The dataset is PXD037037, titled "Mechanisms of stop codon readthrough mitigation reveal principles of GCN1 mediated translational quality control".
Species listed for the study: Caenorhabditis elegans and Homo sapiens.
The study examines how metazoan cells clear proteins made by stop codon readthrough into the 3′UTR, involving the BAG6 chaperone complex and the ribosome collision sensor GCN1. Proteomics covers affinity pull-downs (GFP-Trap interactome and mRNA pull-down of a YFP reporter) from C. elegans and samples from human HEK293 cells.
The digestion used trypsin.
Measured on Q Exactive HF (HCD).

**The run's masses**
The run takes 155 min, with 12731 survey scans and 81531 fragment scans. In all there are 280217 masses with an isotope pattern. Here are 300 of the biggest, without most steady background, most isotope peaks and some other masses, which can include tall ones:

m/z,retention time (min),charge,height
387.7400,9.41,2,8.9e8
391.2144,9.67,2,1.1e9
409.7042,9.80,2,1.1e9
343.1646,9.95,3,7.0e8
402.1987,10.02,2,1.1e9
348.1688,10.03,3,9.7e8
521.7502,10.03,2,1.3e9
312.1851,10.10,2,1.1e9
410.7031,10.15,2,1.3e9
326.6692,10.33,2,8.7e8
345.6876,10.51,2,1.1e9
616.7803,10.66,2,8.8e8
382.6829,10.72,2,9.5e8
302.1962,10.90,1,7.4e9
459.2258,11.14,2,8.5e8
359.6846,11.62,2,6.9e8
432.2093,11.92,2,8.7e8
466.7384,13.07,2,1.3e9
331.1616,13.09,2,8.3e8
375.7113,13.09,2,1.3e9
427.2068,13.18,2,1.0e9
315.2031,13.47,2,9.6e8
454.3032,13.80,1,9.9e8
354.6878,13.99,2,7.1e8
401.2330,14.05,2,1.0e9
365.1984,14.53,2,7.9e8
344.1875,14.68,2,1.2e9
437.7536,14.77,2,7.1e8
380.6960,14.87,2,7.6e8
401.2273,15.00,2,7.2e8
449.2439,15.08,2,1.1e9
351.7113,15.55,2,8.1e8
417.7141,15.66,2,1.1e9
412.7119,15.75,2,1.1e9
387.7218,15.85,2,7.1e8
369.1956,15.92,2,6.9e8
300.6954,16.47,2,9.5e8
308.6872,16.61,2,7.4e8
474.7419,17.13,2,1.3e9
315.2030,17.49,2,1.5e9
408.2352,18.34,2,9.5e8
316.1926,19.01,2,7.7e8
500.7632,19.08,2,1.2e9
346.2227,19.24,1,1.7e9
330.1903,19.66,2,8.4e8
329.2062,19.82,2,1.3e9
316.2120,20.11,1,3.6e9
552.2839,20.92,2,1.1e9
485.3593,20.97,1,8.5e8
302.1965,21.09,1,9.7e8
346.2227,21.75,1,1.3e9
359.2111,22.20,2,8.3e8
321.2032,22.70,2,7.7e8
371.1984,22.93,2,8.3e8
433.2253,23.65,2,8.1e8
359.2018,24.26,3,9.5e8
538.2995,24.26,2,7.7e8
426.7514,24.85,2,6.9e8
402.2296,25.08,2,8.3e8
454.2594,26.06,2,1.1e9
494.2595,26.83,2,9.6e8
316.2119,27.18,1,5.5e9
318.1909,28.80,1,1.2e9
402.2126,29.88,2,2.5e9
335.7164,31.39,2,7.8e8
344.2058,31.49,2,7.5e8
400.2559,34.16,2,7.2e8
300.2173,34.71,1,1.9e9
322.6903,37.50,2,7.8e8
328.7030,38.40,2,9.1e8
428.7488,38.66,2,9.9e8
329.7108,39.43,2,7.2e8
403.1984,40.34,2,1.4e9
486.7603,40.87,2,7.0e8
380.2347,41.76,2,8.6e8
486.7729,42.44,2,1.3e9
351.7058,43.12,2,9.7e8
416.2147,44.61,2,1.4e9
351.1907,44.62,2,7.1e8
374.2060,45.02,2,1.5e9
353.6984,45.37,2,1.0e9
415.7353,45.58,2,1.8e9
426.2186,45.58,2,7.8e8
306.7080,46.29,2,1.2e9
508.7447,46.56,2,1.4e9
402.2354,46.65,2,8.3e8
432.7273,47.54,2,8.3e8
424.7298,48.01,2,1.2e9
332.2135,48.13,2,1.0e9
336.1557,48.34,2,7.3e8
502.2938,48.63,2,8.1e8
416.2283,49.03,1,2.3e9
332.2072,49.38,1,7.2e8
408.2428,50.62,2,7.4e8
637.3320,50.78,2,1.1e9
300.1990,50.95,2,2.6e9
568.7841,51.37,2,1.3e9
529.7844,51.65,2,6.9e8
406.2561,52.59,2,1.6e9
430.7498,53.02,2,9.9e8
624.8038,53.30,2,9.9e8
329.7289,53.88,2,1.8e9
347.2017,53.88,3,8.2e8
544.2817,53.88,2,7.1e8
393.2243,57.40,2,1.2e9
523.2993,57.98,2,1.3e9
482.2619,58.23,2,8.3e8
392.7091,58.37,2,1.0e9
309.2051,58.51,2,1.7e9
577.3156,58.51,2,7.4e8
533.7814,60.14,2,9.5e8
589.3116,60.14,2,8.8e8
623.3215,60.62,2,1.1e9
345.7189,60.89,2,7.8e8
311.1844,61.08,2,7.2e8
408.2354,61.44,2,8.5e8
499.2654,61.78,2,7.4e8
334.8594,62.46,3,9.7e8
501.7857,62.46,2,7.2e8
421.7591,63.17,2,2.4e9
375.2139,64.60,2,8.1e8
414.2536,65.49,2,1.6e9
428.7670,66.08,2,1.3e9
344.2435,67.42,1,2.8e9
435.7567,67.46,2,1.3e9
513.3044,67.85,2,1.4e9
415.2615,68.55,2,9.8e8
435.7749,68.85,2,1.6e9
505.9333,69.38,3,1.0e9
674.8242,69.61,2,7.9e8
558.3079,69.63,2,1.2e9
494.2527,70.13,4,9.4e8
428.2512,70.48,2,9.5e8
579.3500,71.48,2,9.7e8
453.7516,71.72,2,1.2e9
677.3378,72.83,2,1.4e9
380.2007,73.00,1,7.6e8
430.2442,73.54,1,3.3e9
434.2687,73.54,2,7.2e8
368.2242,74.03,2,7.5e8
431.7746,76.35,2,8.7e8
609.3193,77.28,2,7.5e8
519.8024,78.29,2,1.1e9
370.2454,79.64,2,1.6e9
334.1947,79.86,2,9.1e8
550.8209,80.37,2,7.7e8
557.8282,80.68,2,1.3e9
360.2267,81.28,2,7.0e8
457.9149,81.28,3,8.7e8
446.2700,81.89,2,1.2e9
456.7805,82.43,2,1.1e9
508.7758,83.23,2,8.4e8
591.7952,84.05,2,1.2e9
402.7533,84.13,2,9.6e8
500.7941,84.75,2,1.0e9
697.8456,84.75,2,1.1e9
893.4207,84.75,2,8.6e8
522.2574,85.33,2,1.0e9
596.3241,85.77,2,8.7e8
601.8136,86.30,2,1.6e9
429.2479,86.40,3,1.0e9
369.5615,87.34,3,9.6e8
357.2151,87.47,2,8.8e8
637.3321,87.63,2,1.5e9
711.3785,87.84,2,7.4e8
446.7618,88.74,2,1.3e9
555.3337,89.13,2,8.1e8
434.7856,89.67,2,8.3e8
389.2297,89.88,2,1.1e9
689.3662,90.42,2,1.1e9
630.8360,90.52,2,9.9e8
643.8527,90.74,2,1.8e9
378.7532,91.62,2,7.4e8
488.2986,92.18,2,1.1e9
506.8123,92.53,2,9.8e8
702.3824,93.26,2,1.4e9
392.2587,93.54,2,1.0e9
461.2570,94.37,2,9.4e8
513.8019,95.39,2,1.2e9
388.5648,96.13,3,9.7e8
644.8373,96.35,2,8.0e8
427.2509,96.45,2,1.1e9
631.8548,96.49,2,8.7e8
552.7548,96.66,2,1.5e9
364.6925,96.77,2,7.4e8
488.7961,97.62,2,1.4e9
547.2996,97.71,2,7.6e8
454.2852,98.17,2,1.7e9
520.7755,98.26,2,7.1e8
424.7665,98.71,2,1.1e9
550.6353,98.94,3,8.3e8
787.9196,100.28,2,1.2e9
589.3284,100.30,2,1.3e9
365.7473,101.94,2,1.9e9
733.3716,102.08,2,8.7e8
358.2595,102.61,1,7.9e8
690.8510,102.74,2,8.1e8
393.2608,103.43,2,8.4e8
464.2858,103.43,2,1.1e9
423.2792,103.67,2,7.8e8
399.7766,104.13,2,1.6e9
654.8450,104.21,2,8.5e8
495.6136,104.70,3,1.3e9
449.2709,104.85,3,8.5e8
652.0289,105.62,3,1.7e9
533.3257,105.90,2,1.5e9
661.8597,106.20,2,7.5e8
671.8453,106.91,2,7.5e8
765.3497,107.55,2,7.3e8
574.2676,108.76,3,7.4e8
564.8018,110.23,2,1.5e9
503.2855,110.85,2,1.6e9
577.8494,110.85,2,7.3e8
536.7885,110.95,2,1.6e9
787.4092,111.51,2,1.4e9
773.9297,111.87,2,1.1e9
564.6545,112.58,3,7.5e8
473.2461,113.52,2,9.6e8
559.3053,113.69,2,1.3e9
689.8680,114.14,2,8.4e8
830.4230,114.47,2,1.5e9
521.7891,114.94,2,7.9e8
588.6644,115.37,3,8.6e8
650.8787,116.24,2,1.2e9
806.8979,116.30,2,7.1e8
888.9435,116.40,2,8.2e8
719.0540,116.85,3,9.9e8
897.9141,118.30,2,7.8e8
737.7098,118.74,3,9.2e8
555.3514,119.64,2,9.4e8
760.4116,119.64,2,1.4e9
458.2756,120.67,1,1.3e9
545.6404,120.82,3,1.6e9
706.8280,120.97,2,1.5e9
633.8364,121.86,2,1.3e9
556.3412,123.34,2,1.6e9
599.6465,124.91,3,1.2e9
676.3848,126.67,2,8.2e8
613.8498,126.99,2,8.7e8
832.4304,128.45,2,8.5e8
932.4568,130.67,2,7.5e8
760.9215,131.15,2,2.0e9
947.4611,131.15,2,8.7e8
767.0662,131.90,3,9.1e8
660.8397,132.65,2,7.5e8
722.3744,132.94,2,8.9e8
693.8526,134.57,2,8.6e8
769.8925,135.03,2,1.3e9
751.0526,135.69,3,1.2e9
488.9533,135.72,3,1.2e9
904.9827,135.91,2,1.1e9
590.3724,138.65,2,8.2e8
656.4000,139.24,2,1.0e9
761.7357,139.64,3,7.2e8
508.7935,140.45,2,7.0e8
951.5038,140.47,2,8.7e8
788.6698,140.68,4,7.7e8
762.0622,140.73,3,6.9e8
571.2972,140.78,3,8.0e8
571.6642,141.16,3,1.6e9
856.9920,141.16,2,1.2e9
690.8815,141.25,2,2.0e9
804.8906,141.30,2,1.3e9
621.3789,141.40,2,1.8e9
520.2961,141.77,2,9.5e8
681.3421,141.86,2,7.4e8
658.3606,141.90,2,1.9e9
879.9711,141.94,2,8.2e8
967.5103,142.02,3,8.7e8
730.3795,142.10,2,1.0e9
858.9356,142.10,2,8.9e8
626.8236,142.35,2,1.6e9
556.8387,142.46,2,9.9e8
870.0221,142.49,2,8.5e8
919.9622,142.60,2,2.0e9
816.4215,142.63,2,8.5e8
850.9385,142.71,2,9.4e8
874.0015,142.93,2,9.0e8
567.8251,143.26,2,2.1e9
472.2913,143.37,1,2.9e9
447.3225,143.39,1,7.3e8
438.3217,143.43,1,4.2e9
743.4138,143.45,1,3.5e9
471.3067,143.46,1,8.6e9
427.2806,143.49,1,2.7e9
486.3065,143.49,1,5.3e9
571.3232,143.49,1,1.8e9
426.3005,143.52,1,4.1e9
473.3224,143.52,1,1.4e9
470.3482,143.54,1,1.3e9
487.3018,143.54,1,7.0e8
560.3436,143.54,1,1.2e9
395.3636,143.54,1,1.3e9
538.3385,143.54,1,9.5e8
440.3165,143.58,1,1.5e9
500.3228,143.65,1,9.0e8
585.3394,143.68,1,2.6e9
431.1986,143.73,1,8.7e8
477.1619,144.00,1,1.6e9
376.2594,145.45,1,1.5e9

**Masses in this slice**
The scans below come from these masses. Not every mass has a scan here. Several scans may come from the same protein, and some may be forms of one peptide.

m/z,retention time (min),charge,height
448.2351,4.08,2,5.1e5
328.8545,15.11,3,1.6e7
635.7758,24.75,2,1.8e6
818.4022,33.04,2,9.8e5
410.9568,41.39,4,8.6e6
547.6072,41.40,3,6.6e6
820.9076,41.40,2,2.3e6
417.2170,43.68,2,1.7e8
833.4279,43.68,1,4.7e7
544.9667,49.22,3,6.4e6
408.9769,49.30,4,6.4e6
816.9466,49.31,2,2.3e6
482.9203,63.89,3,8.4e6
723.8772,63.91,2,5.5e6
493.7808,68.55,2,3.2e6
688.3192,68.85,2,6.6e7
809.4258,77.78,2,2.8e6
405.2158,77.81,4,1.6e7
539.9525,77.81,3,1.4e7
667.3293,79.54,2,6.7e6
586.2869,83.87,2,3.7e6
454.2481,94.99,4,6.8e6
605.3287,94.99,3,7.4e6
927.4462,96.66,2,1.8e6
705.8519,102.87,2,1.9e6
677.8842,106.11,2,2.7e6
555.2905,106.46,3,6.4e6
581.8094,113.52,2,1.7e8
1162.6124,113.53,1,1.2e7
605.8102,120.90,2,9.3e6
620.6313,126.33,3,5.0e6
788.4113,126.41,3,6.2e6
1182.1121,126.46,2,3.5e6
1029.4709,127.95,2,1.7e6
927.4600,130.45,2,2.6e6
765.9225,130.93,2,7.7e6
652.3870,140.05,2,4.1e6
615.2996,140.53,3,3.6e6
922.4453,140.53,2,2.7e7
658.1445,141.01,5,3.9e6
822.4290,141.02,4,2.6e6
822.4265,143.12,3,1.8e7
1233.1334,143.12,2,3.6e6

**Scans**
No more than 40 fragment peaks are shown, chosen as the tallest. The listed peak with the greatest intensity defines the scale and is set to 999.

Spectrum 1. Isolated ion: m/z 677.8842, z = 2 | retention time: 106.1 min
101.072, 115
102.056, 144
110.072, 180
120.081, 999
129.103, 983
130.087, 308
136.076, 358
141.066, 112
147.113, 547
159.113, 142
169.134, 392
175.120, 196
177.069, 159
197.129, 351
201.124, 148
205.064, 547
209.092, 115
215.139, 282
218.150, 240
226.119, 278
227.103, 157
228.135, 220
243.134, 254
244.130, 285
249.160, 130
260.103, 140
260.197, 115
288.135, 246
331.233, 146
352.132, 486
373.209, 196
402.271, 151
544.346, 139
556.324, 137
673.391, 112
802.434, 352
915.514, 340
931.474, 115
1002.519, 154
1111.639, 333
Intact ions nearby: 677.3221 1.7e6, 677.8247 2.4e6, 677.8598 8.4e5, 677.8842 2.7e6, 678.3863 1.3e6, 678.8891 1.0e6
Top candidate: KDPVLEELGNLK
Probability: 99%
Other contenders: none close
Assignments:
147.11: y1
260.20: y2
544.35: y5
673.39: y6
802.43: y7
915.51: y8
1111.64: y10
556.32: y10++
244.13: b2
129.10: y1-H2O
130.09: y1-NH3
226.12: b2-H2O
227.10: b2-NH3
102.06: Imm-E
Looks chimeric with: M[Oxidation]GFAEGDLDALAK, charge 2, m/z 677.32; its peaks: b2 205.06, y2 218.15, y3 331.23, b3 352.13, y4 402.27, y9 931.47, y10 1002.52

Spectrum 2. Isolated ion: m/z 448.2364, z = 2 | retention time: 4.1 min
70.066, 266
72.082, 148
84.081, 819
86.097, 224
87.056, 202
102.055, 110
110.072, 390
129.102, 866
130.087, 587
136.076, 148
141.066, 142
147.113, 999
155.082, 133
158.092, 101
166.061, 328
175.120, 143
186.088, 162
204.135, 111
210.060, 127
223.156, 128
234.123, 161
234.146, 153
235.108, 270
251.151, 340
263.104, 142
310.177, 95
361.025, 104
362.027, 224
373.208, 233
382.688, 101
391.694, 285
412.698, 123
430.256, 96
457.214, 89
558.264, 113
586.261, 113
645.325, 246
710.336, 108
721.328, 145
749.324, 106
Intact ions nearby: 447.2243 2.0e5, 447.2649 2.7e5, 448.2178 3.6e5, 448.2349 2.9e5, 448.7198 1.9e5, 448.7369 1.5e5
Top candidate: LHSANPEK
Probability: 90%
Other contenders: none close
Assignments:
147.11: y1
373.21: y3
645.33: y6
391.69: y7++
251.15: b2
129.10: y1-H2O
130.09: y1-NH3
382.69: y7-H2O++
223.16: a2
158.09: internal AN-CO
186.09: internal AN
70.07: Imm-P
84.08: Imm-K-NH3
86.10: Imm-L/I
87.06: Imm-N
102.06: Imm-E
110.07: Imm-H

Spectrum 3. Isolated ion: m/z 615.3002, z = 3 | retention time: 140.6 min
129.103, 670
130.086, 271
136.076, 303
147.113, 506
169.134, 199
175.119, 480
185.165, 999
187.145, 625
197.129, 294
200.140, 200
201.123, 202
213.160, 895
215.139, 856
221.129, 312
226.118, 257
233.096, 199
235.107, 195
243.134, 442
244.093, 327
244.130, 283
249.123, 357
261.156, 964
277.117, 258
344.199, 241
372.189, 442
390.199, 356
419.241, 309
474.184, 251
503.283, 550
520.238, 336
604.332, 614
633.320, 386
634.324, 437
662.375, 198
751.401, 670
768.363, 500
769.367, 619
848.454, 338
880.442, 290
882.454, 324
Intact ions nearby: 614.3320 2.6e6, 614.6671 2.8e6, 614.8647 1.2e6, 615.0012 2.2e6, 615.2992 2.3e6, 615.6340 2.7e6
Top candidate: VLMTEQDFEFTLENK
Probability: 99%
Other contenders: none close
Assignments:
147.11: y1
261.16: y2
390.20: y3
503.28: y4
604.33: y5
751.40: y6
880.44: y7
213.16: b2
344.20: b3
129.10: y1-H2O
130.09: y1-NH3
244.13: y2-NH3
372.19: y3-H2O
185.17: a2
187.15: internal TL-CO
197.13: internal TL-H2O
215.14: internal TL
221.13: internal FT-CO
233.10: internal MT
243.13: internal LE
244.09: internal QD
249.12: internal FT
277.12: internal FE
474.18: internal TEQD

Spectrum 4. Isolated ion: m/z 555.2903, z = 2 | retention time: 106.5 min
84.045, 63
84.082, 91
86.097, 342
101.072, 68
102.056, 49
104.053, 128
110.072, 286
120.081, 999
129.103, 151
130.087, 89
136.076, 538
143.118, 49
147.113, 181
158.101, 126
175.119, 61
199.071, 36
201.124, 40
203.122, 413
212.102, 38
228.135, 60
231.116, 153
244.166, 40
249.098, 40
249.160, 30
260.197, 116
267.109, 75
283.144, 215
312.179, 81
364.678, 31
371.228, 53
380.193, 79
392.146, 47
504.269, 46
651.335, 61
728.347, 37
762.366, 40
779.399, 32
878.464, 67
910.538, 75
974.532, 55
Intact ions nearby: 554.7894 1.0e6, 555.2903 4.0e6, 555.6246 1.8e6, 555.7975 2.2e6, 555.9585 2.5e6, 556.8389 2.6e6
Top candidate: MVVQFDELK with an M+1 precursor
Probability: 99%
Other contenders: none close
Assignments:
147.11: y1
260.20: y2
504.27: y4
651.34: y5
779.40: y6
878.46: y7
231.12: b2
129.10: y1-H2O
130.09: y1-NH3
371.23: y3-H2O
762.37: y6-NH3
203.12: a2
228.14: internal VQ
392.15: internal FDE
84.05: Imm-E-H2O
84.08: Imm-K-NH3
86.10: Imm-L/I
101.07: Imm-Q
102.06: Imm-E
104.05: Imm-M
120.08: Imm-F

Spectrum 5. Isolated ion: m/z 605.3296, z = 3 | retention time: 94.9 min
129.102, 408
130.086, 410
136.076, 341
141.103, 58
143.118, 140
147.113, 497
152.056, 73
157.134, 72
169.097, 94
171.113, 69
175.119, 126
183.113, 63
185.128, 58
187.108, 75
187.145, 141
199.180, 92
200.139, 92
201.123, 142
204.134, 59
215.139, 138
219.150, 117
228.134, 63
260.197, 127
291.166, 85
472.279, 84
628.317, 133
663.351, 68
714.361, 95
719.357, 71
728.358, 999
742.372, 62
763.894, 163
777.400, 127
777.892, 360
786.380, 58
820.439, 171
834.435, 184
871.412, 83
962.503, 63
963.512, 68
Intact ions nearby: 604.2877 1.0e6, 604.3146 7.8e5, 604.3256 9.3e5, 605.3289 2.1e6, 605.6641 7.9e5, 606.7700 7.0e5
Top candidate: EVDRLEELRDAEVLK
Probability: 90%
Other contenders: none close
Assignments:
147.11: y1
260.20: y2
472.28: y8++
742.37: b6
871.41: b7
628.32: b10++
728.36: b12++
777.89: b13++
834.44: b14++
129.10: y1-H2O
130.09: y1-NH3
719.36: b12-H2O++
201.12: a2

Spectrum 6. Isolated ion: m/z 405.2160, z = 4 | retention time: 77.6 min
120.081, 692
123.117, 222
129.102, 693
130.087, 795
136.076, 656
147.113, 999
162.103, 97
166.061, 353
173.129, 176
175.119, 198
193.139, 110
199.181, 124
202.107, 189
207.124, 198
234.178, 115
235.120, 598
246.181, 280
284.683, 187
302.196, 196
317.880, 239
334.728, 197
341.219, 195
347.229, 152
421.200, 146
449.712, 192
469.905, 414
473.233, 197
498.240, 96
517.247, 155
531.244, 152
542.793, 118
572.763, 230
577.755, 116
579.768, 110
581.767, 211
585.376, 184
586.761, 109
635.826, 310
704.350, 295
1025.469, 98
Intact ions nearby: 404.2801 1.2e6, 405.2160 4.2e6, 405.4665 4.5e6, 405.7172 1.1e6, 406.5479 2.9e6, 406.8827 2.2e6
Top candidate: LPHGEVRFDGYTVK
Probability: 90%
Other contenders: none close
Assignments:
147.11: y1
246.18: y2
347.23: y3
542.79: y9++
635.83: y11++
704.35: y12++
469.91: y12+++
129.10: y1-H2O
130.09: y1-NH3
207.12: internal PH-CO
235.12: internal PH
120.08: Imm-F
136.08: Imm-Y

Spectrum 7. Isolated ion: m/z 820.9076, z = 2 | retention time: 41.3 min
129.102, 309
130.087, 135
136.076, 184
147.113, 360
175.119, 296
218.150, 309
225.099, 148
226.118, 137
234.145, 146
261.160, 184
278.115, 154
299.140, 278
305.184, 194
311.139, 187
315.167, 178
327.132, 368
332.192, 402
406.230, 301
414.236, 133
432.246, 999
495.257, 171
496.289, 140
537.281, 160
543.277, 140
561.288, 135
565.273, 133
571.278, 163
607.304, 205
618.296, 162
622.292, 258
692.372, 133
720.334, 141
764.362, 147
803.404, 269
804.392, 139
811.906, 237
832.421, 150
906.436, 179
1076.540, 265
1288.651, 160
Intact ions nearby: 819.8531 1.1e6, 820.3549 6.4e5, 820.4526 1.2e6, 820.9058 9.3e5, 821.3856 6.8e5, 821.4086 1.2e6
Top candidate: IAQDHGISFHETSAK
Probability: 99%
Other contenders: none close
Assignments:
147.11: y1
218.15: y2
305.18: y3
406.23: y4
906.44: y8
1076.54: y10
607.30: y11++
764.36: y14++
565.27: b5
622.29: b6
618.30: b11++
129.10: y1-H2O
130.09: y1-NH3
720.33: y13-NH3++
804.39: b8-H2O
537.28: a5
811.91: parent-H2O++

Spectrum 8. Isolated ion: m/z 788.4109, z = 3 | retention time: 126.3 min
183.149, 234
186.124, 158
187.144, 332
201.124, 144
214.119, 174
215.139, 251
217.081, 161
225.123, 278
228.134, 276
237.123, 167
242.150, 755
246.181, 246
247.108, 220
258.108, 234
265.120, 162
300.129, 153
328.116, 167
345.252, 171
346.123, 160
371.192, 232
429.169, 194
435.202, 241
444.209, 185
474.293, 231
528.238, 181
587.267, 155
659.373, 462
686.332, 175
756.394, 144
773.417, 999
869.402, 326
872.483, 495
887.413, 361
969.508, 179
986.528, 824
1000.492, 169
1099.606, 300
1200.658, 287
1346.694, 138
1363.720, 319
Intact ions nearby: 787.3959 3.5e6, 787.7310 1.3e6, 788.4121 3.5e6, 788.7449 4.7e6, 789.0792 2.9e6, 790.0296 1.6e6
Top candidate: LQESEVNSIYTLNVNGQEVVK
Probability: 99%
Other contenders: none close
Assignments:
246.18: y2
345.25: y3
474.29: y4
659.37: y6
773.42: y7
872.48: y8
986.53: y9
1099.61: y10
1200.66: y11
1363.72: y12
242.15: b2
371.19: b3
587.27: b5
686.33: b6
887.41: b8
1000.49: b9
756.39: y7-NH3
969.51: y9-NH3
1346.69: y12-NH3
225.12: b2-NH3
869.40: b8-H2O
186.12: internal VN-CO
187.14: internal TL-CO
201.12: internal SI
214.12: internal VN
215.14: internal TL
217.08: internal ES
228.13: internal LN
237.12: internal YT-CO
247.11: internal YT-H2O
258.11: internal QE
265.12: internal YT
300.13: internal NGQ
328.12: internal ESE-H2O
346.12: internal ESE

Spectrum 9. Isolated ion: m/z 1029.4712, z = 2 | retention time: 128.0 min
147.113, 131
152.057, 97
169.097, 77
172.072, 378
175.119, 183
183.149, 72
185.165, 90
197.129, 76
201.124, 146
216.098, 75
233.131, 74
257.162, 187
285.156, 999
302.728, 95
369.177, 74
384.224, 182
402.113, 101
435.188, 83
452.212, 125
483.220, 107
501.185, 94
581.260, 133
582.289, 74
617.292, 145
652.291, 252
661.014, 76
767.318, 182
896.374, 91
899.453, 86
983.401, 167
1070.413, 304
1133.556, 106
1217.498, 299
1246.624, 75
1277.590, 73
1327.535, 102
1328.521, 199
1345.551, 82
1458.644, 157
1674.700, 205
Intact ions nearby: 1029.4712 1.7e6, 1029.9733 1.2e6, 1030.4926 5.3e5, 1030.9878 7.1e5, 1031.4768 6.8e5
Top candidate: NGLVSEIQFSSEDAEW[Dioxidation]SK
Probability: 90%
Other contenders: none close
Assignments:
147.11: y1
452.21: y3
581.26: y4
652.29: y5
767.32: y6
896.37: y7
983.40: y8
1070.41: y9
1217.50: y10
1345.55: y11
1458.64: y12
1674.70: y14
172.07: b2
285.16: b3
384.22: b4
435.19: y3-NH3
1327.54: y11-H2O
1328.52: y11-NH3
582.29: b6-H2O
257.16: a3

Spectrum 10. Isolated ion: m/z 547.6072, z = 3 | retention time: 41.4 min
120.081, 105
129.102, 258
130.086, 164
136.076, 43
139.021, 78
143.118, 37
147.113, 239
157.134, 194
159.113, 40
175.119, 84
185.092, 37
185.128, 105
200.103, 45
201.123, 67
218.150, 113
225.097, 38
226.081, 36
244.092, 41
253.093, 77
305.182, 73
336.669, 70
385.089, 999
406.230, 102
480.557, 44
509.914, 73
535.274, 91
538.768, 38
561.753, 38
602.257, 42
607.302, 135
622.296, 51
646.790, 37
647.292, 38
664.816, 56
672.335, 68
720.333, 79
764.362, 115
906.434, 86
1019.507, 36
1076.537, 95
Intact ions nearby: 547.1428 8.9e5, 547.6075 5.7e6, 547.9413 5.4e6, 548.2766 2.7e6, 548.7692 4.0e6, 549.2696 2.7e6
Same neutral mass as scan 7, in a different charge state and at about the same time. Recurring here: that scan's y1, y2, y3, y4, y8, y10, y11++ and y14++.
Top candidate: IAQDHGISFHETSAK
Probability: 99%
Other contenders: none close
Assignments:
147.11: y1
218.15: y2
305.18: y3
406.23: y4
535.27: y5
672.34: y6
336.67: y6++
906.43: y8
1019.51: y9
1076.54: y10
538.77: y10++
607.30: y11++
664.82: y12++
764.36: y14++
509.91: y14+++
185.13: b2
622.30: b6
129.10: y1-H2O
130.09: y1-NH3
201.12: y2-NH3
720.33: y13-NH3++
157.13: a2
200.10: internal AQ
225.10: internal DH-CO
244.09: internal QD
253.09: internal DH
120.08: Imm-F

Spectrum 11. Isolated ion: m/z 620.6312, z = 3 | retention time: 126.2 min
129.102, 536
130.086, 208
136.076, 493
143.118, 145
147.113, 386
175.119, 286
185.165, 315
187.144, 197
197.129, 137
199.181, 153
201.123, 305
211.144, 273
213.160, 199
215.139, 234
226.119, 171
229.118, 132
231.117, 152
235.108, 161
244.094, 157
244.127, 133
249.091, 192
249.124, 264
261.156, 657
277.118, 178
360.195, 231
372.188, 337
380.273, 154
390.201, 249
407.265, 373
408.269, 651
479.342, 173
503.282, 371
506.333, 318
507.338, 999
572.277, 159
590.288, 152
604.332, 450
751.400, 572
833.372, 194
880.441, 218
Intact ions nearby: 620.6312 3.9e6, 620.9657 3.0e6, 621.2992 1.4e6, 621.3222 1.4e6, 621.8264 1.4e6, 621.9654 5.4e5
Compared with scan 3, the neutral mass is about 15.99 Da heavier. Recurring here: scan 3's b2, y1, y2, y3, y4, y5, y6 and y7. Shifted by that mass: that scan's b3 to 360.20.
Top candidate: VLM[Oxidation]TEQDFEFTLENK
Probability: 99%
Other contenders: none close
Assignments:
147.11: y1
261.16: y2
390.20: y3
503.28: y4
604.33: y5
751.40: y6
880.44: y7
213.16: b2
360.20: b3
590.29: b5
833.37: b7
129.10: y1-H2O
130.09: y1-NH3
244.13: y2-NH3
372.19: y3-H2O
572.28: b5-H2O
185.17: a2
187.14: internal TL-CO
197.13: internal TL-H2O
215.14: internal TL
244.09: internal QD
249.09: internal M[Oxidation]T
249.12: internal FT
277.12: internal FE

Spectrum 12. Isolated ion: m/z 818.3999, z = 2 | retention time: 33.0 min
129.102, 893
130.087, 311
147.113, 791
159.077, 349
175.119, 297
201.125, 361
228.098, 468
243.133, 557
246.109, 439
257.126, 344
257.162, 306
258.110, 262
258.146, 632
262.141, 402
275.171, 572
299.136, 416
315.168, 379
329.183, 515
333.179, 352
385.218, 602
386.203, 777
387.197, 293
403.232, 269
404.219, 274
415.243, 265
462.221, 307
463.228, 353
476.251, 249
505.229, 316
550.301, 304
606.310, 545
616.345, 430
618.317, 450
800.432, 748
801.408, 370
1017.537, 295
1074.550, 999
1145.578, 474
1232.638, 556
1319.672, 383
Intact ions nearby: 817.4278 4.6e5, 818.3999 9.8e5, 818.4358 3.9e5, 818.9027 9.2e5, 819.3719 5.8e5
Top candidate: SASASSAGGGGLSDEVRK
Probability: 90%
Other contenders: none close
Assignments:
147.11: y1
1017.54: y10
1074.55: y11
1145.58: y12
1232.64: y13
1319.67: y14
159.08: b2
246.11: b3
129.10: y1-H2O
130.09: y1-NH3
228.10: b3-H2O
299.14: b4-H2O
258.15: internal GLS
315.17: internal GGLS
385.22: internal EVR

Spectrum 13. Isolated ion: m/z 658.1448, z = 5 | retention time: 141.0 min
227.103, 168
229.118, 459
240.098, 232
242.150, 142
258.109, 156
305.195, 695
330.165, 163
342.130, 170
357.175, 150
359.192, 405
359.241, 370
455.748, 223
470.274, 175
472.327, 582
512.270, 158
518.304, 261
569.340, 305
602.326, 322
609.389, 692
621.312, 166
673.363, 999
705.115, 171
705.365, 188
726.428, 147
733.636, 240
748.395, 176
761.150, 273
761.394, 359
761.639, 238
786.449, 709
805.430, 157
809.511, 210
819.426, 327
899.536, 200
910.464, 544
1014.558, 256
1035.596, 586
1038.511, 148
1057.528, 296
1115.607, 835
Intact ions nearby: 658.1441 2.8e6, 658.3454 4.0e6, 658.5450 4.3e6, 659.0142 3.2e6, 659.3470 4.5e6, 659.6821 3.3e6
Top candidate: VEQLEEIFRQIQEHEQNTPETVHLIAR
Probability: 90%
Other contenders: none close
Assignments:
359.24: y3
472.33: y4
609.39: y5
305.20: y5++
809.51: y7
1035.60: y9
518.30: y9++
229.12: b2
357.18: b3
748.40: b12-H2O++
330.17: internal ETV

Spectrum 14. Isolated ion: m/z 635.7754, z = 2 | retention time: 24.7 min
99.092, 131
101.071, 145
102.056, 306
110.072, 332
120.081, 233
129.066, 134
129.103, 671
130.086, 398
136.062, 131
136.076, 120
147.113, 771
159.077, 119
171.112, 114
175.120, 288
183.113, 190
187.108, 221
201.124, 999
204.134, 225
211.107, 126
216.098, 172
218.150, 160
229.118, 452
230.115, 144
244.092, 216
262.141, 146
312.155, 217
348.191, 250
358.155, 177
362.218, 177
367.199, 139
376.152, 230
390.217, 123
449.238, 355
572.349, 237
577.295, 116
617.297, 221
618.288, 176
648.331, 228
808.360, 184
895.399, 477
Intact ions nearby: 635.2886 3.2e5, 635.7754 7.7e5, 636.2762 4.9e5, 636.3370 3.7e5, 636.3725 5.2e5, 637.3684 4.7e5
Top candidate: DLM[Oxidation]SC[Carbamidomethyl]AQTGSGK
Probability: 99%
Other contenders: none close
Assignments:
147.11: y1
204.13: y2
348.19: y4
449.24: y5
577.30: y6
648.33: y7
808.36: y8
895.40: y9
229.12: b2
376.15: b3
129.10: y1-H2O
130.09: y1-NH3
187.11: y2-NH3
211.11: b2-H2O
312.16: b3-CH4SO
201.12: a2
159.08: internal TG
230.12: internal QT
101.07: Imm-Q

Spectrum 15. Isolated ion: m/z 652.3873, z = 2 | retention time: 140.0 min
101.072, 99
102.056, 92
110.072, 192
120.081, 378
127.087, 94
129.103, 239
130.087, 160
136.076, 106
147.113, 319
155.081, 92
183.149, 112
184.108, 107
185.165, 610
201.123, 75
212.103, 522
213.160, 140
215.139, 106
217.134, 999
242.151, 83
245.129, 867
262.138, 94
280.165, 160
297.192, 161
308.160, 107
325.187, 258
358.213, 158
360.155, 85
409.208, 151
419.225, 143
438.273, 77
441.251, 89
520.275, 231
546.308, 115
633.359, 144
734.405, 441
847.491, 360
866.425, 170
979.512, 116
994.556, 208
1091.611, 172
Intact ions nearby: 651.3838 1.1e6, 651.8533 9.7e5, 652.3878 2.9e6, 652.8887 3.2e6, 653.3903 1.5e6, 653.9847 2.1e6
Top candidate: VIPFITLTGNTK
Probability: 99%
Other contenders: none close
Assignments:
147.11: y1
419.23: y4
520.28: y5
633.36: y6
734.41: y7
847.49: y8
994.56: y9
1091.61: y10
546.31: y10++
213.16: b2
129.10: y1-H2O
130.09: y1-NH3
185.17: a2
358.21: internal IPF
120.08: Imm-F

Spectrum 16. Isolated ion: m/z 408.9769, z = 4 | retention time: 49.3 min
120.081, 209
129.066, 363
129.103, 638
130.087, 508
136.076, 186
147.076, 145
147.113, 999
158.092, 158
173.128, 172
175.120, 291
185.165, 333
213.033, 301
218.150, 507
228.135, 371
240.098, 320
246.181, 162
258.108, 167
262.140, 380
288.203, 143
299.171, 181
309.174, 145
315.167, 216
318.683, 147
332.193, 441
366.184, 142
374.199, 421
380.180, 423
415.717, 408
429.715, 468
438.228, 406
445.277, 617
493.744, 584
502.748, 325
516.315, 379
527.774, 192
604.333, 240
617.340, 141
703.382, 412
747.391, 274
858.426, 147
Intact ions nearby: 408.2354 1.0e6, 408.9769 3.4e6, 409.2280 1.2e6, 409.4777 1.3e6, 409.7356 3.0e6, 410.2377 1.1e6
Top candidate: EQPHREVQLALNAK
Probability: 99%
Other contenders: none close
Assignments:
147.11: y1
218.15: y2
332.19: y3
445.28: y4
516.32: y5
258.11: b2
502.75: b8++
129.10: y1-H2O
130.09: y1-NH3
315.17: y3-NH3
240.10: b2-H2O
380.18: b6-H2O++
858.43: b7-H2O
429.72: b7-H2O++
493.74: b8-H2O++
228.14: internal VQ
299.17: internal ALN
747.39: internal PHREVQ

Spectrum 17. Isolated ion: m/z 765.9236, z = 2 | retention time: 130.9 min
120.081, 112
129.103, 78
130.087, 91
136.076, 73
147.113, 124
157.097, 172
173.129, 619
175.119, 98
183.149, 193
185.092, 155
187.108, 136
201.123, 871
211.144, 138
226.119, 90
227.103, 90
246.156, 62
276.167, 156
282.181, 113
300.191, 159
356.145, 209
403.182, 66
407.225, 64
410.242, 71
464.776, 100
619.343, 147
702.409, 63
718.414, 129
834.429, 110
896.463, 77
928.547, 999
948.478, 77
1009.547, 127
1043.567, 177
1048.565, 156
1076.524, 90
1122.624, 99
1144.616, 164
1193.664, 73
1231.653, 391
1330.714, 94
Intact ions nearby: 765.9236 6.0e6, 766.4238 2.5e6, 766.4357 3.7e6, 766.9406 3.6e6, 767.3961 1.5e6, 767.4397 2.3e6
Top candidate: SLVSTDPIVTLETR
Probability: 99%
Other contenders: none close
Assignments:
175.12: y1
276.17: y2
619.34: y5
718.41: y6
928.55: y8
464.78: y8++
1043.57: y9
1144.62: y10
1231.65: y11
1330.71: y12
201.12: b2
300.19: b3
282.18: b3-H2O
173.13: a2
183.15: internal PI-CO
187.11: internal VS
211.14: internal PI
403.18: internal VSTD

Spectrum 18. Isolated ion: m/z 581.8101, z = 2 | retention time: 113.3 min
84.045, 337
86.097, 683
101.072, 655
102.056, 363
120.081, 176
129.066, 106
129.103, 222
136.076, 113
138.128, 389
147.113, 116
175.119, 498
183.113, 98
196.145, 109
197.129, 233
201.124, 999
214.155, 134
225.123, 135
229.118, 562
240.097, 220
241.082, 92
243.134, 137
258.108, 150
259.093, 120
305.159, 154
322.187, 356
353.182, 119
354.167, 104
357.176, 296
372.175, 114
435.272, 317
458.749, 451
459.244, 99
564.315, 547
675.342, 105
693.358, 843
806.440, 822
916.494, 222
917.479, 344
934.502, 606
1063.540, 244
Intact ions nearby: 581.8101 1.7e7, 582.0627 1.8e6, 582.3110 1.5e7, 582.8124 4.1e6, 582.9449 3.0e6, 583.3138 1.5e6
Top candidate: VEQLEEIFR
Probability: 99%
Other contenders: none close
Assignments:
175.12: y1
322.19: y2
435.27: y3
564.32: y4
693.36: y5
806.44: y6
934.50: y7
1063.54: y8
229.12: b2
357.18: b3
305.16: y2-NH3
675.34: y5-H2O
916.49: y7-H2O
917.48: y7-NH3
458.75: y7-H2O++
459.24: y7-NH3++
201.12: a2
225.12: internal LE-H2O
240.10: internal EQ-H2O
241.08: internal EE-H2O
243.13: internal LE
258.11: internal EQ
259.09: internal EE
354.17: internal LEE-H2O
372.18: internal LEE
84.05: Imm-E-H2O
86.10: Imm-L/I
101.07: Imm-Q
102.06: Imm-E
120.08: Imm-F

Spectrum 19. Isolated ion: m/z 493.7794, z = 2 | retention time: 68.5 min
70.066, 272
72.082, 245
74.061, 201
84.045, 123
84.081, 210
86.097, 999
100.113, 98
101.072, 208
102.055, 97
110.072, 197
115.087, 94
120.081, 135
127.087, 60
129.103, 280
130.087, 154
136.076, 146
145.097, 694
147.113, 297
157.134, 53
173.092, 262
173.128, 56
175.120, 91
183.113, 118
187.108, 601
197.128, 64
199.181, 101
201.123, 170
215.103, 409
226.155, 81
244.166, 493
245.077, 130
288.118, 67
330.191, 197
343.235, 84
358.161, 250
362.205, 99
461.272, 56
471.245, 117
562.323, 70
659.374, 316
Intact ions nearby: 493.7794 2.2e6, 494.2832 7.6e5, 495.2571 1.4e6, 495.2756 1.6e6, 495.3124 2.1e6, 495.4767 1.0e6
Top candidate: unassigned

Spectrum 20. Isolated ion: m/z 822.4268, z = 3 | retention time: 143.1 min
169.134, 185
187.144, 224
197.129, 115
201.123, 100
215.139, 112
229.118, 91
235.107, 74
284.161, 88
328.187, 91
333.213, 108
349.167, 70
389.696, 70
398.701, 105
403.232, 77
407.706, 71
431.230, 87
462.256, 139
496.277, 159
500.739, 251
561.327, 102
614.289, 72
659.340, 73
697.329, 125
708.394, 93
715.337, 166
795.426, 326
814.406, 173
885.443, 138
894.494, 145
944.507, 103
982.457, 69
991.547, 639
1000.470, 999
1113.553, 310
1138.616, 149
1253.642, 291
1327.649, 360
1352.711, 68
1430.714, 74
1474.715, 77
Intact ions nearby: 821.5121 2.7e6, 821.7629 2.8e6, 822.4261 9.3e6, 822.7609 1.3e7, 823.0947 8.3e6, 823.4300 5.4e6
Top candidate: EAREQTVADLVDFPVSFVESVK
Probability: 99%
Other contenders: none close
Assignments:
333.21: y3
462.26: y4
561.33: y5
708.39: y6
795.43: y7
894.49: y8
991.55: y9
496.28: y9++
1138.62: y10
1253.64: y11
1352.71: y12
614.29: b5
715.34: b6
814.41: b7
407.71: b7++
885.44: b8
1000.47: b9
500.74: b9++
1113.55: b10
1327.65: b12
1474.72: b13
235.11: b4-NH3++
697.33: b6-H2O
349.17: b6-H2O++
398.70: b7-H2O++
982.46: b9-H2O
169.13: internal PV-CO
197.13: internal PV
201.12: internal TV
229.12: internal DL
284.16: internal PVS
328.19: internal DLV
431.23: internal FPVS
659.34: internal PVSFVE

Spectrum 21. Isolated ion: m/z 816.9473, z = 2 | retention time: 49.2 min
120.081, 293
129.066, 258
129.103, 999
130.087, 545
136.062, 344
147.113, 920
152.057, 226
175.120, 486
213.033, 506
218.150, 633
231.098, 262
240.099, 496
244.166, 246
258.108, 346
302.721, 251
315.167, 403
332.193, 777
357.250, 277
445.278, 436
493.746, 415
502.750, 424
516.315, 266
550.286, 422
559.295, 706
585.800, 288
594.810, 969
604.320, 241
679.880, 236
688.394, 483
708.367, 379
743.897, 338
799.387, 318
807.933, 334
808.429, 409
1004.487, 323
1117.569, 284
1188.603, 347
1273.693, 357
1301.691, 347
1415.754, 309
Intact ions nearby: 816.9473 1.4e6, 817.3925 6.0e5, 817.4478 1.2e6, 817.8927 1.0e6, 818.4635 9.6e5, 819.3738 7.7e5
The same neutral mass as scan 16, in a different charge state and at about the same time. Recurring here: scan 16's b2, b8++, y1, y2, y3, y4 and y5.
Top candidate: EQPHREVQLALNAK
Probability: 99%
Other contenders: none close
Assignments:
147.11: y1
218.15: y2
332.19: y3
445.28: y4
516.32: y5
688.39: y12++
258.11: b2
1004.49: b8
502.75: b8++
1117.57: b9
559.30: b9++
1188.60: b10
594.81: b10++
1301.69: b11
1415.75: b12
708.37: b12++
743.90: b13++
129.10: y1-H2O
130.09: y1-NH3
315.17: y3-NH3
679.88: y12-NH3++
240.10: b2-H2O
493.75: b8-H2O++
550.29: b9-H2O++
585.80: b10-H2O++
1273.69: a11
807.93: parent-H2O++
808.43: parent-NH3++

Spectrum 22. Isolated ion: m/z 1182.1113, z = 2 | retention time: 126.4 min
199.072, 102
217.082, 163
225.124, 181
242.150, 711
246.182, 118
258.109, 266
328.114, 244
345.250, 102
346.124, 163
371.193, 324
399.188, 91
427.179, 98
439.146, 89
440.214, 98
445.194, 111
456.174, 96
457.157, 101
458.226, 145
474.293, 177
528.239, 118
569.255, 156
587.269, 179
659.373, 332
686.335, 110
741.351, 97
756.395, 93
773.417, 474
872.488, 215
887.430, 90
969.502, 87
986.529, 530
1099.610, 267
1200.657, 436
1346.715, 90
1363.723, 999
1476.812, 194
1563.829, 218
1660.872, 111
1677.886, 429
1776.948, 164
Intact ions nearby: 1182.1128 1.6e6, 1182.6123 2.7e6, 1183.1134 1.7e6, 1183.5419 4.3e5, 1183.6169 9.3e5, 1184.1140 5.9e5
The same neutral mass as scan 8, at another charge and at about the same time. Recurring here: scan 8's y4, y6, y7, y8, y9, y10, y11 and y12.
Top candidate: LQESEVNSIYTLNVNGQEVVK
Probability: 99%
Other contenders: none close
Assignments:
246.18: y2
345.25: y3
474.29: y4
659.37: y6
773.42: y7
872.49: y8
986.53: y9
1099.61: y10
1200.66: y11
1363.72: y12
1476.81: y13
1563.83: y14
1677.89: y15
1776.95: y16
242.15: b2
371.19: b3
458.23: b4
587.27: b5
686.34: b6
756.40: y7-NH3
969.50: y9-NH3
1660.87: y15-NH3
225.12: b2-NH3
440.21: b4-H2O
569.26: b5-H2O
199.07: internal ES-H2O
217.08: internal ES
258.11: internal QE
328.11: internal ESE-H2O
346.12: internal ESE
445.19: internal ESEV

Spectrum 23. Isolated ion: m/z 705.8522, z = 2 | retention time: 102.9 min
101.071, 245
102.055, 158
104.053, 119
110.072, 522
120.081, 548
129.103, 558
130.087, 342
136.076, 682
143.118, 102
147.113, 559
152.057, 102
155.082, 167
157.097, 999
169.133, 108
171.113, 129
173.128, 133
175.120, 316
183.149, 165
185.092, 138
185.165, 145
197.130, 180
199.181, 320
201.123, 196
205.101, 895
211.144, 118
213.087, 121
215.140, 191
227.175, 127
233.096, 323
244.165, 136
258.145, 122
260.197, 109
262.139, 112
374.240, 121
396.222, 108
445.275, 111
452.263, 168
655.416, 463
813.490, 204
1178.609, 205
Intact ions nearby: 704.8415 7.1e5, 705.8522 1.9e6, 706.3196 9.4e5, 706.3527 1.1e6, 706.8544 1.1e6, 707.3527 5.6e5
Top candidate: TMSDYGTPLANLK
Probability: 99%
Other contenders: none close
Assignments:
147.11: y1
260.20: y2
374.24: y3
445.28: y4
655.42: y6
813.49: y8
1178.61: y11
233.10: b2
129.10: y1-H2O
130.09: y1-NH3
205.10: a2
396.22: internal PLAN
104.05: Imm-M
136.08: Imm-Y

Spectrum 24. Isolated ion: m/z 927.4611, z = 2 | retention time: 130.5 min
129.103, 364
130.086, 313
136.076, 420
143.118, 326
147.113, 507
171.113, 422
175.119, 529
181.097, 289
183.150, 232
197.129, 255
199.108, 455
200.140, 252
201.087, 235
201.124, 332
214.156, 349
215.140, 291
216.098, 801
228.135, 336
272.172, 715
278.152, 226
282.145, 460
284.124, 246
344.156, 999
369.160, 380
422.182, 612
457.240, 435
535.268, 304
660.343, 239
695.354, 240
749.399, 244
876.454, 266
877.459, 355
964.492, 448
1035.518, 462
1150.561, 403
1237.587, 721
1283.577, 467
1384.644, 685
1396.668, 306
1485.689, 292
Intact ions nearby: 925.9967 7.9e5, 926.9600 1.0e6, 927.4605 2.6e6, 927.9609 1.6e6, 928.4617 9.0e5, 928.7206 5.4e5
Top candidate: GLPTTFSDASQTLISC[Carbamidomethyl]R
Probability: 99%
Other contenders: none close
Assignments:
175.12: y1
422.18: y3
535.27: y4
749.40: y6
877.46: y7
964.49: y8
1035.52: y9
1150.56: y10
1237.59: y11
1384.64: y12
1485.69: y13
171.11: b2
143.12: a2

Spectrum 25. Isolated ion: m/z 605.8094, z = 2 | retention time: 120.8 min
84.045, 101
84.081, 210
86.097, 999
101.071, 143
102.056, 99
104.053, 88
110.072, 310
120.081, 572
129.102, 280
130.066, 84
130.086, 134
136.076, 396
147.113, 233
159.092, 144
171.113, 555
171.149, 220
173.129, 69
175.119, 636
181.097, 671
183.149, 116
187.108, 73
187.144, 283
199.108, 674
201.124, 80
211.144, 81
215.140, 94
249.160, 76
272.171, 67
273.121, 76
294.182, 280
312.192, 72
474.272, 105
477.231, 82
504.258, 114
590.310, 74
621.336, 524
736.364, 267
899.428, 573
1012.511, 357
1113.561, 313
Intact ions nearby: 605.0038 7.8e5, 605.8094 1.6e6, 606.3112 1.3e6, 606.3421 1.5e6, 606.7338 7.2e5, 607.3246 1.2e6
Top candidate: PTIYDFAIDR
Probability: 99%
Other contenders: none close
Assignments:
175.12: y1
474.27: y4
621.34: y5
736.36: y6
899.43: y7
1012.51: y8
1113.56: y9
199.11: b2
312.19: b3
273.12: y2-NH3
181.10: b2-H2O
294.18: b3-H2O
171.11: a2
187.14: internal TI-CO
215.14: internal TI
86.10: Imm-L/I
120.08: Imm-F
136.08: Imm-Y

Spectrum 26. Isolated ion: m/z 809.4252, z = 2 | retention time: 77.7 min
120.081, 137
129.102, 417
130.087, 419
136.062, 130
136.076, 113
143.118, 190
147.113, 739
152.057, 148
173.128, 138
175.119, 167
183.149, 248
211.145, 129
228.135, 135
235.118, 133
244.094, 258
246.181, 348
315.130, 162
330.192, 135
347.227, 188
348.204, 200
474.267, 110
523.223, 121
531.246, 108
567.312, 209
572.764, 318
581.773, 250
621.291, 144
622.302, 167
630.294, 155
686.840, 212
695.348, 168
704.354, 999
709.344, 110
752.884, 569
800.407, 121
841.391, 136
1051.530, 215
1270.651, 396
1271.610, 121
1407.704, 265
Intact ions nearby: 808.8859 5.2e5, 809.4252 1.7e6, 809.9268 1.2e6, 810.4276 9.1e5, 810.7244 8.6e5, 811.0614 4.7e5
The same neutral mass as scan 6, at another charge and at about the same time. Shared peaks include that scan's y1, y2, y3 and y12++.
Top candidate: LPHGEVRFDGYTVK
Probability: 99%
Other contenders: none close
Assignments:
147.11: y1
246.18: y2
347.23: y3
567.31: y5
1270.65: y11
1407.70: y12
704.35: y12++
752.88: y13++
211.15: b2
348.20: b3
1051.53: b9
1271.61: b11
686.84: b12++
129.10: y1-H2O
130.09: y1-NH3
695.35: y12-H2O++
330.19: b3-H2O
183.15: a2
800.41: parent-H2O++
235.12: internal PH
120.08: Imm-F
136.08: Imm-Y

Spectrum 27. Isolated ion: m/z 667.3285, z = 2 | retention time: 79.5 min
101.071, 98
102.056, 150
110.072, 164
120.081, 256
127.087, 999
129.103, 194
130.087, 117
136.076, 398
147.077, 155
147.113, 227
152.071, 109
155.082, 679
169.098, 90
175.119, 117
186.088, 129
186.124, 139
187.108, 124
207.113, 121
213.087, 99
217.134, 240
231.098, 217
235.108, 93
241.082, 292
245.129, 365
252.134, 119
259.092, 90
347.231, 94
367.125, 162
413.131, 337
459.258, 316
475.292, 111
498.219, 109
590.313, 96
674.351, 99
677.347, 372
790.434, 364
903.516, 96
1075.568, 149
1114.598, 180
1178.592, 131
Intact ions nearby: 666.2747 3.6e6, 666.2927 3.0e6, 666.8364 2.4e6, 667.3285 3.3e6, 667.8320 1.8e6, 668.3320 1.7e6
Top candidate: EEGDILSDQSLK
Probability: 99%
Other contenders: none close
Assignments:
147.11: y1
347.23: y3
475.29: y4
590.31: y5
677.35: y6
790.43: y7
903.52: y8
1075.57: y10
259.09: b2
129.10: y1-H2O
130.09: y1-NH3
241.08: b2-H2O
413.13: b4-H2O
102.06: a1
231.10: a2
101.07: Imm-Q

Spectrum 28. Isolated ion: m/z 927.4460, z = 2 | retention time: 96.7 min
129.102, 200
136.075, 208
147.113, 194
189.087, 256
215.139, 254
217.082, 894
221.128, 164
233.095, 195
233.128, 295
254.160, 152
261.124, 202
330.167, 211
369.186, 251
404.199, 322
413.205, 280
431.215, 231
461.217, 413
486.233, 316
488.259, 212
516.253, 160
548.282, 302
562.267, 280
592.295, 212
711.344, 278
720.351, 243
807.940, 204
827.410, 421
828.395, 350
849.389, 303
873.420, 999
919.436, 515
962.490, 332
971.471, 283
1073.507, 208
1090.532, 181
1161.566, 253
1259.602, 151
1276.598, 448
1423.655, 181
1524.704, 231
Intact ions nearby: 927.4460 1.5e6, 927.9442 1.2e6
Top candidate: SEITFN[Deamidated]AQLEQSTEQK
Probability: 99%
Other contenders: none close
Assignments:
147.11: y1
592.30: y5
720.35: y6
849.39: y7
962.49: y8
1090.53: y9
1161.57: y10
1276.60: y11
1423.66: y12
1524.70: y13
217.08: b2
330.17: b3
431.22: b4
129.10: y1-H2O
1073.51: y9-NH3
413.21: b4-H2O
189.09: a2

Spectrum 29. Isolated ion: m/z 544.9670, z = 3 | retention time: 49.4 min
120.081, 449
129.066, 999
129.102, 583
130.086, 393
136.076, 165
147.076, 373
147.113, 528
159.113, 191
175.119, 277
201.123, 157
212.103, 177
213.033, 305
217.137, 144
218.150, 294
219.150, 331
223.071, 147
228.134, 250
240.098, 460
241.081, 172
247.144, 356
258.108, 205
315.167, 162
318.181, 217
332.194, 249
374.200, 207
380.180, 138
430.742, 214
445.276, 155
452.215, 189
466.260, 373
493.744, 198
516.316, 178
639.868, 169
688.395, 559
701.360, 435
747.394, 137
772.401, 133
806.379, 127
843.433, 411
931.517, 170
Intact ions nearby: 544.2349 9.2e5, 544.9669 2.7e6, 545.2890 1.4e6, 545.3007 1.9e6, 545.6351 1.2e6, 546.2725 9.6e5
Same neutral mass as scan 16, in a different charge state and at about the same time. Recurring here: scan 16's b2, y1, y2, y3, y4 and y5.
Top candidate: EQPHREVQLALNAK
Probability: 98%
Other contenders: none close
Assignments:
147.11: y1
218.15: y2
332.19: y3
445.28: y4
516.32: y5
639.87: y11++
688.40: y12++
258.11: b2
129.10: y1-H2O
130.09: y1-NH3
201.12: y2-NH3
315.17: y3-NH3
240.10: b2-H2O
241.08: b2-NH3
380.18: b6-H2O++
493.74: b8-H2O++
747.39: internal PHREVQ

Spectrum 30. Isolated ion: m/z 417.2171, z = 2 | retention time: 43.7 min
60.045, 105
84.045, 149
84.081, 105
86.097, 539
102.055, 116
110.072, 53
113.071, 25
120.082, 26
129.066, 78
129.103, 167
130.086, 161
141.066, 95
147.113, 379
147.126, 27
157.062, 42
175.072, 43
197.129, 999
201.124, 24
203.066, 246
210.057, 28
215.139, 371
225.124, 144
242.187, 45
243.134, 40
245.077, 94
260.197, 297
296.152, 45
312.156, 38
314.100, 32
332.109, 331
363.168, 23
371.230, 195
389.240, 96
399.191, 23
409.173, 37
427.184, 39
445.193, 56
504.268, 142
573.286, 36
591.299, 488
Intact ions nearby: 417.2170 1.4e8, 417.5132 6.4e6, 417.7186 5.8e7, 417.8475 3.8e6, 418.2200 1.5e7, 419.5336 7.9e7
Top candidate: ELSDELK
Probability: 98%
Other contenders: none close
Assignments:
147.11: y1
260.20: y2
389.24: y3
504.27: y4
591.30: y5
296.15: y5++
243.13: b2
445.19: b4
129.10: y1-H2O
130.09: y1-NH3
242.19: y2-H2O
371.23: y3-H2O
573.29: y5-H2O
225.12: b2-H2O
312.16: b3-H2O
427.18: b4-H2O
102.06: a1
215.14: a2
175.07: internal SD-CO
201.12: internal LS
203.07: internal SD
245.08: internal DE
314.10: internal SDE-H2O
332.11: internal SDE
60.05: Imm-S
84.05: Imm-E-H2O
84.08: Imm-K-NH3
86.10: Imm-L/I

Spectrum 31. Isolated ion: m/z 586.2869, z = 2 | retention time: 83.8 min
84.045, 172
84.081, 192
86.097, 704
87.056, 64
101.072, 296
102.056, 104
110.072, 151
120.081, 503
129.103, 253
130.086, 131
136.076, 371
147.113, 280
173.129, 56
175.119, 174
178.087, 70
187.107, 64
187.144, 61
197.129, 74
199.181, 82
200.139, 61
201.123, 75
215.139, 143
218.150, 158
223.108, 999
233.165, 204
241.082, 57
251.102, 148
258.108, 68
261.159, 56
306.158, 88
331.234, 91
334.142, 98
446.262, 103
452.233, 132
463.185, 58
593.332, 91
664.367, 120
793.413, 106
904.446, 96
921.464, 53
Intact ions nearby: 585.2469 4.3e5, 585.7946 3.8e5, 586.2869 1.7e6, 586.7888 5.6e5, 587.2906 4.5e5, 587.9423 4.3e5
Top candidate: SYQEAFDIAK
Probability: 99%
Other contenders: none close
Assignments:
147.11: y1
218.15: y2
331.23: y3
446.26: y4
593.33: y5
664.37: y6
793.41: y7
921.46: y8
251.10: b2
129.10: y1-H2O
130.09: y1-NH3
200.14: y2-H2O
201.12: y2-NH3
904.45: y8-NH3
452.23: y8-H2O++
223.11: a2
258.11: internal QE
334.14: internal AFD
463.19: internal EAFD
84.05: Imm-E-H2O
84.08: Imm-K-NH3
86.10: Imm-L/I
101.07: Imm-Q
102.06: Imm-E
120.08: Imm-F
136.08: Imm-Y

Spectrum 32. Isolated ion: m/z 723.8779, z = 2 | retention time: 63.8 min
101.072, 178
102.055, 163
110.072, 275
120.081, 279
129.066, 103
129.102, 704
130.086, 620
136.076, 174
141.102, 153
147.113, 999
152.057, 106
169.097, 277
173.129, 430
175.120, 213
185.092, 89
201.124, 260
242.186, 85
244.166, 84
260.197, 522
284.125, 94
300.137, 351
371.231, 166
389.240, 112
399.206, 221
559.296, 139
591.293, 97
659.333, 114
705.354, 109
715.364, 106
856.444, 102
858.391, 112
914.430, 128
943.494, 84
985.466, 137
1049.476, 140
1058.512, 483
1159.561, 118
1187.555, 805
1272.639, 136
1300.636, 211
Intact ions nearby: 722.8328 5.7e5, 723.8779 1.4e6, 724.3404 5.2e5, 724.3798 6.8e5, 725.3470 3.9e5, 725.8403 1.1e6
Compared with scan 30, the neutral mass is about 613.32 Da heavier. Recurring here: scan 30's y1, y2, y3 and y5. Shifted by that mass: that scan's b4 to 1058.51 (b9 here).
Top candidate: SLEQRELSDELK
Probability: 99%
Other contenders: none close
Assignments:
147.11: y1
260.20: y2
389.24: y3
591.29: y5
559.30: y9++
201.12: b2
1058.51: b9
1187.56: b10
1300.64: b11
129.10: y1-H2O
130.09: y1-NH3
242.19: y2-H2O
371.23: y3-H2O
173.13: a2
1159.56: a10
1272.64: a11
715.36: parent-NH3++
101.07: Imm-Q
102.06: Imm-E

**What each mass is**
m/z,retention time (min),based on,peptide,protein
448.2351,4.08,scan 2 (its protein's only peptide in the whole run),LHSANPEK,ZK512.4 (rests on one peptide)
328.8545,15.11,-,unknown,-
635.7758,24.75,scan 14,DLM[Oxidation]SC[Carbamidomethyl]AQTGSGK,laf-1
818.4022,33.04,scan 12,SASASSAGGGGLSDEVRK,glrx-5
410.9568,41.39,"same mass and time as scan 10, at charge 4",IAQDHGISFHETSAK,rab-10
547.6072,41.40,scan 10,IAQDHGISFHETSAK,rab-10
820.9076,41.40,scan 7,IAQDHGISFHETSAK,rab-10
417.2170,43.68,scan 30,ELSDELK,vit-4 (or a close relative)
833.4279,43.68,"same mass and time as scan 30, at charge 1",ELSDELK,vit-4 (or a close relative)
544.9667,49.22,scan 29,EQPHREVQLALNAK,vit-4 (or a close relative)
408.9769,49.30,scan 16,EQPHREVQLALNAK,vit-4 (or a close relative)
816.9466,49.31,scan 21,EQPHREVQLALNAK,vit-4 (or a close relative)
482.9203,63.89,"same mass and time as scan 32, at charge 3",SLEQRELSDELK,vit-4 (or a close relative)
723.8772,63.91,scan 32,SLEQRELSDELK,vit-4 (or a close relative)
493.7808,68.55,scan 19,unknown,-
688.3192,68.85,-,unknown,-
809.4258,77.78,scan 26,LPHGEVRFDGYTVK,vit-4 (or a close relative)
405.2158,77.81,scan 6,LPHGEVRFDGYTVK,vit-4 (or a close relative)
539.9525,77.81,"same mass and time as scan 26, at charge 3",LPHGEVRFDGYTVK,vit-4 (or a close relative)
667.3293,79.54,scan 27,EEGDILSDQSLK,AAA domain-containing protein (Q9N5T2)
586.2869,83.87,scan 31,SYQEAFDIAK,ftt-2
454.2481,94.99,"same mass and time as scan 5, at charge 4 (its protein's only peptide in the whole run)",EVDRLEELRDAEVLK,lev-11 (rests on one peptide)
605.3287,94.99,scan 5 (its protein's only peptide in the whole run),EVDRLEELRDAEVLK,lev-11 (rests on one peptide)
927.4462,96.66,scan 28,SEITFN[Deamidated]AQLEQSTEQK,vit-4 (or a close relative)
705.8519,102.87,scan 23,TMSDYGTPLANLK,Protein-tyrosine-phosphatase (Q95XJ2)
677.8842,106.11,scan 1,KDPVLEELGNLK,AAA domain-containing protein (Q9N5T2)
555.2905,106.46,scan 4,MVVQFDELK with an M+1 precursor,AAA domain-containing protein (Q9N5T2)
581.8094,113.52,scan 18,VEQLEEIFR,vit-4
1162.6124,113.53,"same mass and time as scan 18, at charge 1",VEQLEEIFR,vit-4
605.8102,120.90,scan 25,PTIYDFAIDR,mrps-26
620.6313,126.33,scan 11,VLM[Oxidation]TEQDFEFTLENK,vit-4 (or a close relative)
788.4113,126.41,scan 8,LQESEVNSIYTLNVNGQEVVK,vit-4
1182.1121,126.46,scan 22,LQESEVNSIYTLNVNGQEVVK,vit-4
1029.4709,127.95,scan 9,NGLVSEIQFSSEDAEW[Dioxidation]SK,vit-4 (or a close relative)
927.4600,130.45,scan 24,GLPTTFSDASQTLISC[Carbamidomethyl]R,vit-4 (or a close relative)
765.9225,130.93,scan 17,SLVSTDPIVTLETR,Protein-tyrosine-phosphatase (Q95XJ2)
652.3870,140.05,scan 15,VIPFITLTGNTK,"Evolutionarily conserved signaling intermediate in Toll pathway, mitochondrial (Q9N580)"
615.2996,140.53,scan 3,VLMTEQDFEFTLENK,vit-4 (or a close relative)
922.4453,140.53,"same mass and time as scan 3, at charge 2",VLMTEQDFEFTLENK,vit-4 (or a close relative)
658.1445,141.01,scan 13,VEQLEEIFRQIQEHEQNTPETVHLIAR,vit-4
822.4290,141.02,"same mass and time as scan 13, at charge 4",VEQLEEIFRQIQEHEQNTPETVHLIAR,vit-4
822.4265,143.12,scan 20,EAREQTVADLVDFPVSFVESVK,vit-4 (or a close relative)
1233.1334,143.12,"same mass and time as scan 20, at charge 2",EAREQTVADLVDFPVSFVESVK,vit-4 (or a close relative)

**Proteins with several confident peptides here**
- Scans 1, 4 and 27: 3 peptides of AAA domain-containing protein (CELE_F45D11.14, Q9N5T2). These scans cover residues 71-82, 155-166 and 176-184 of its 508 residues.
- Scans 3, 6, 8, 9, 11, 13, 16, 18, 20, 21, 22, 24, 26, 28, 29, 30 and 32: 12 peptides of Vitellogenin-4 (vit-4, P18947). These scans cover residues 41-57, 93-104, 117-134, 247-267, 330-356, 1000-1014, 1145-1158, 1165-1180, 1409-1422 and 1574-1595 of its 1603 residues. 9 of the peptides could also come from a close relative.
- Scans 17 and 23: 2 peptides of Protein-tyrosine-phosphatase (CELE_Y69A2AR.19, Q95XJ2). These scans cover residues 239-252 and 824-836 of its 1338 residues.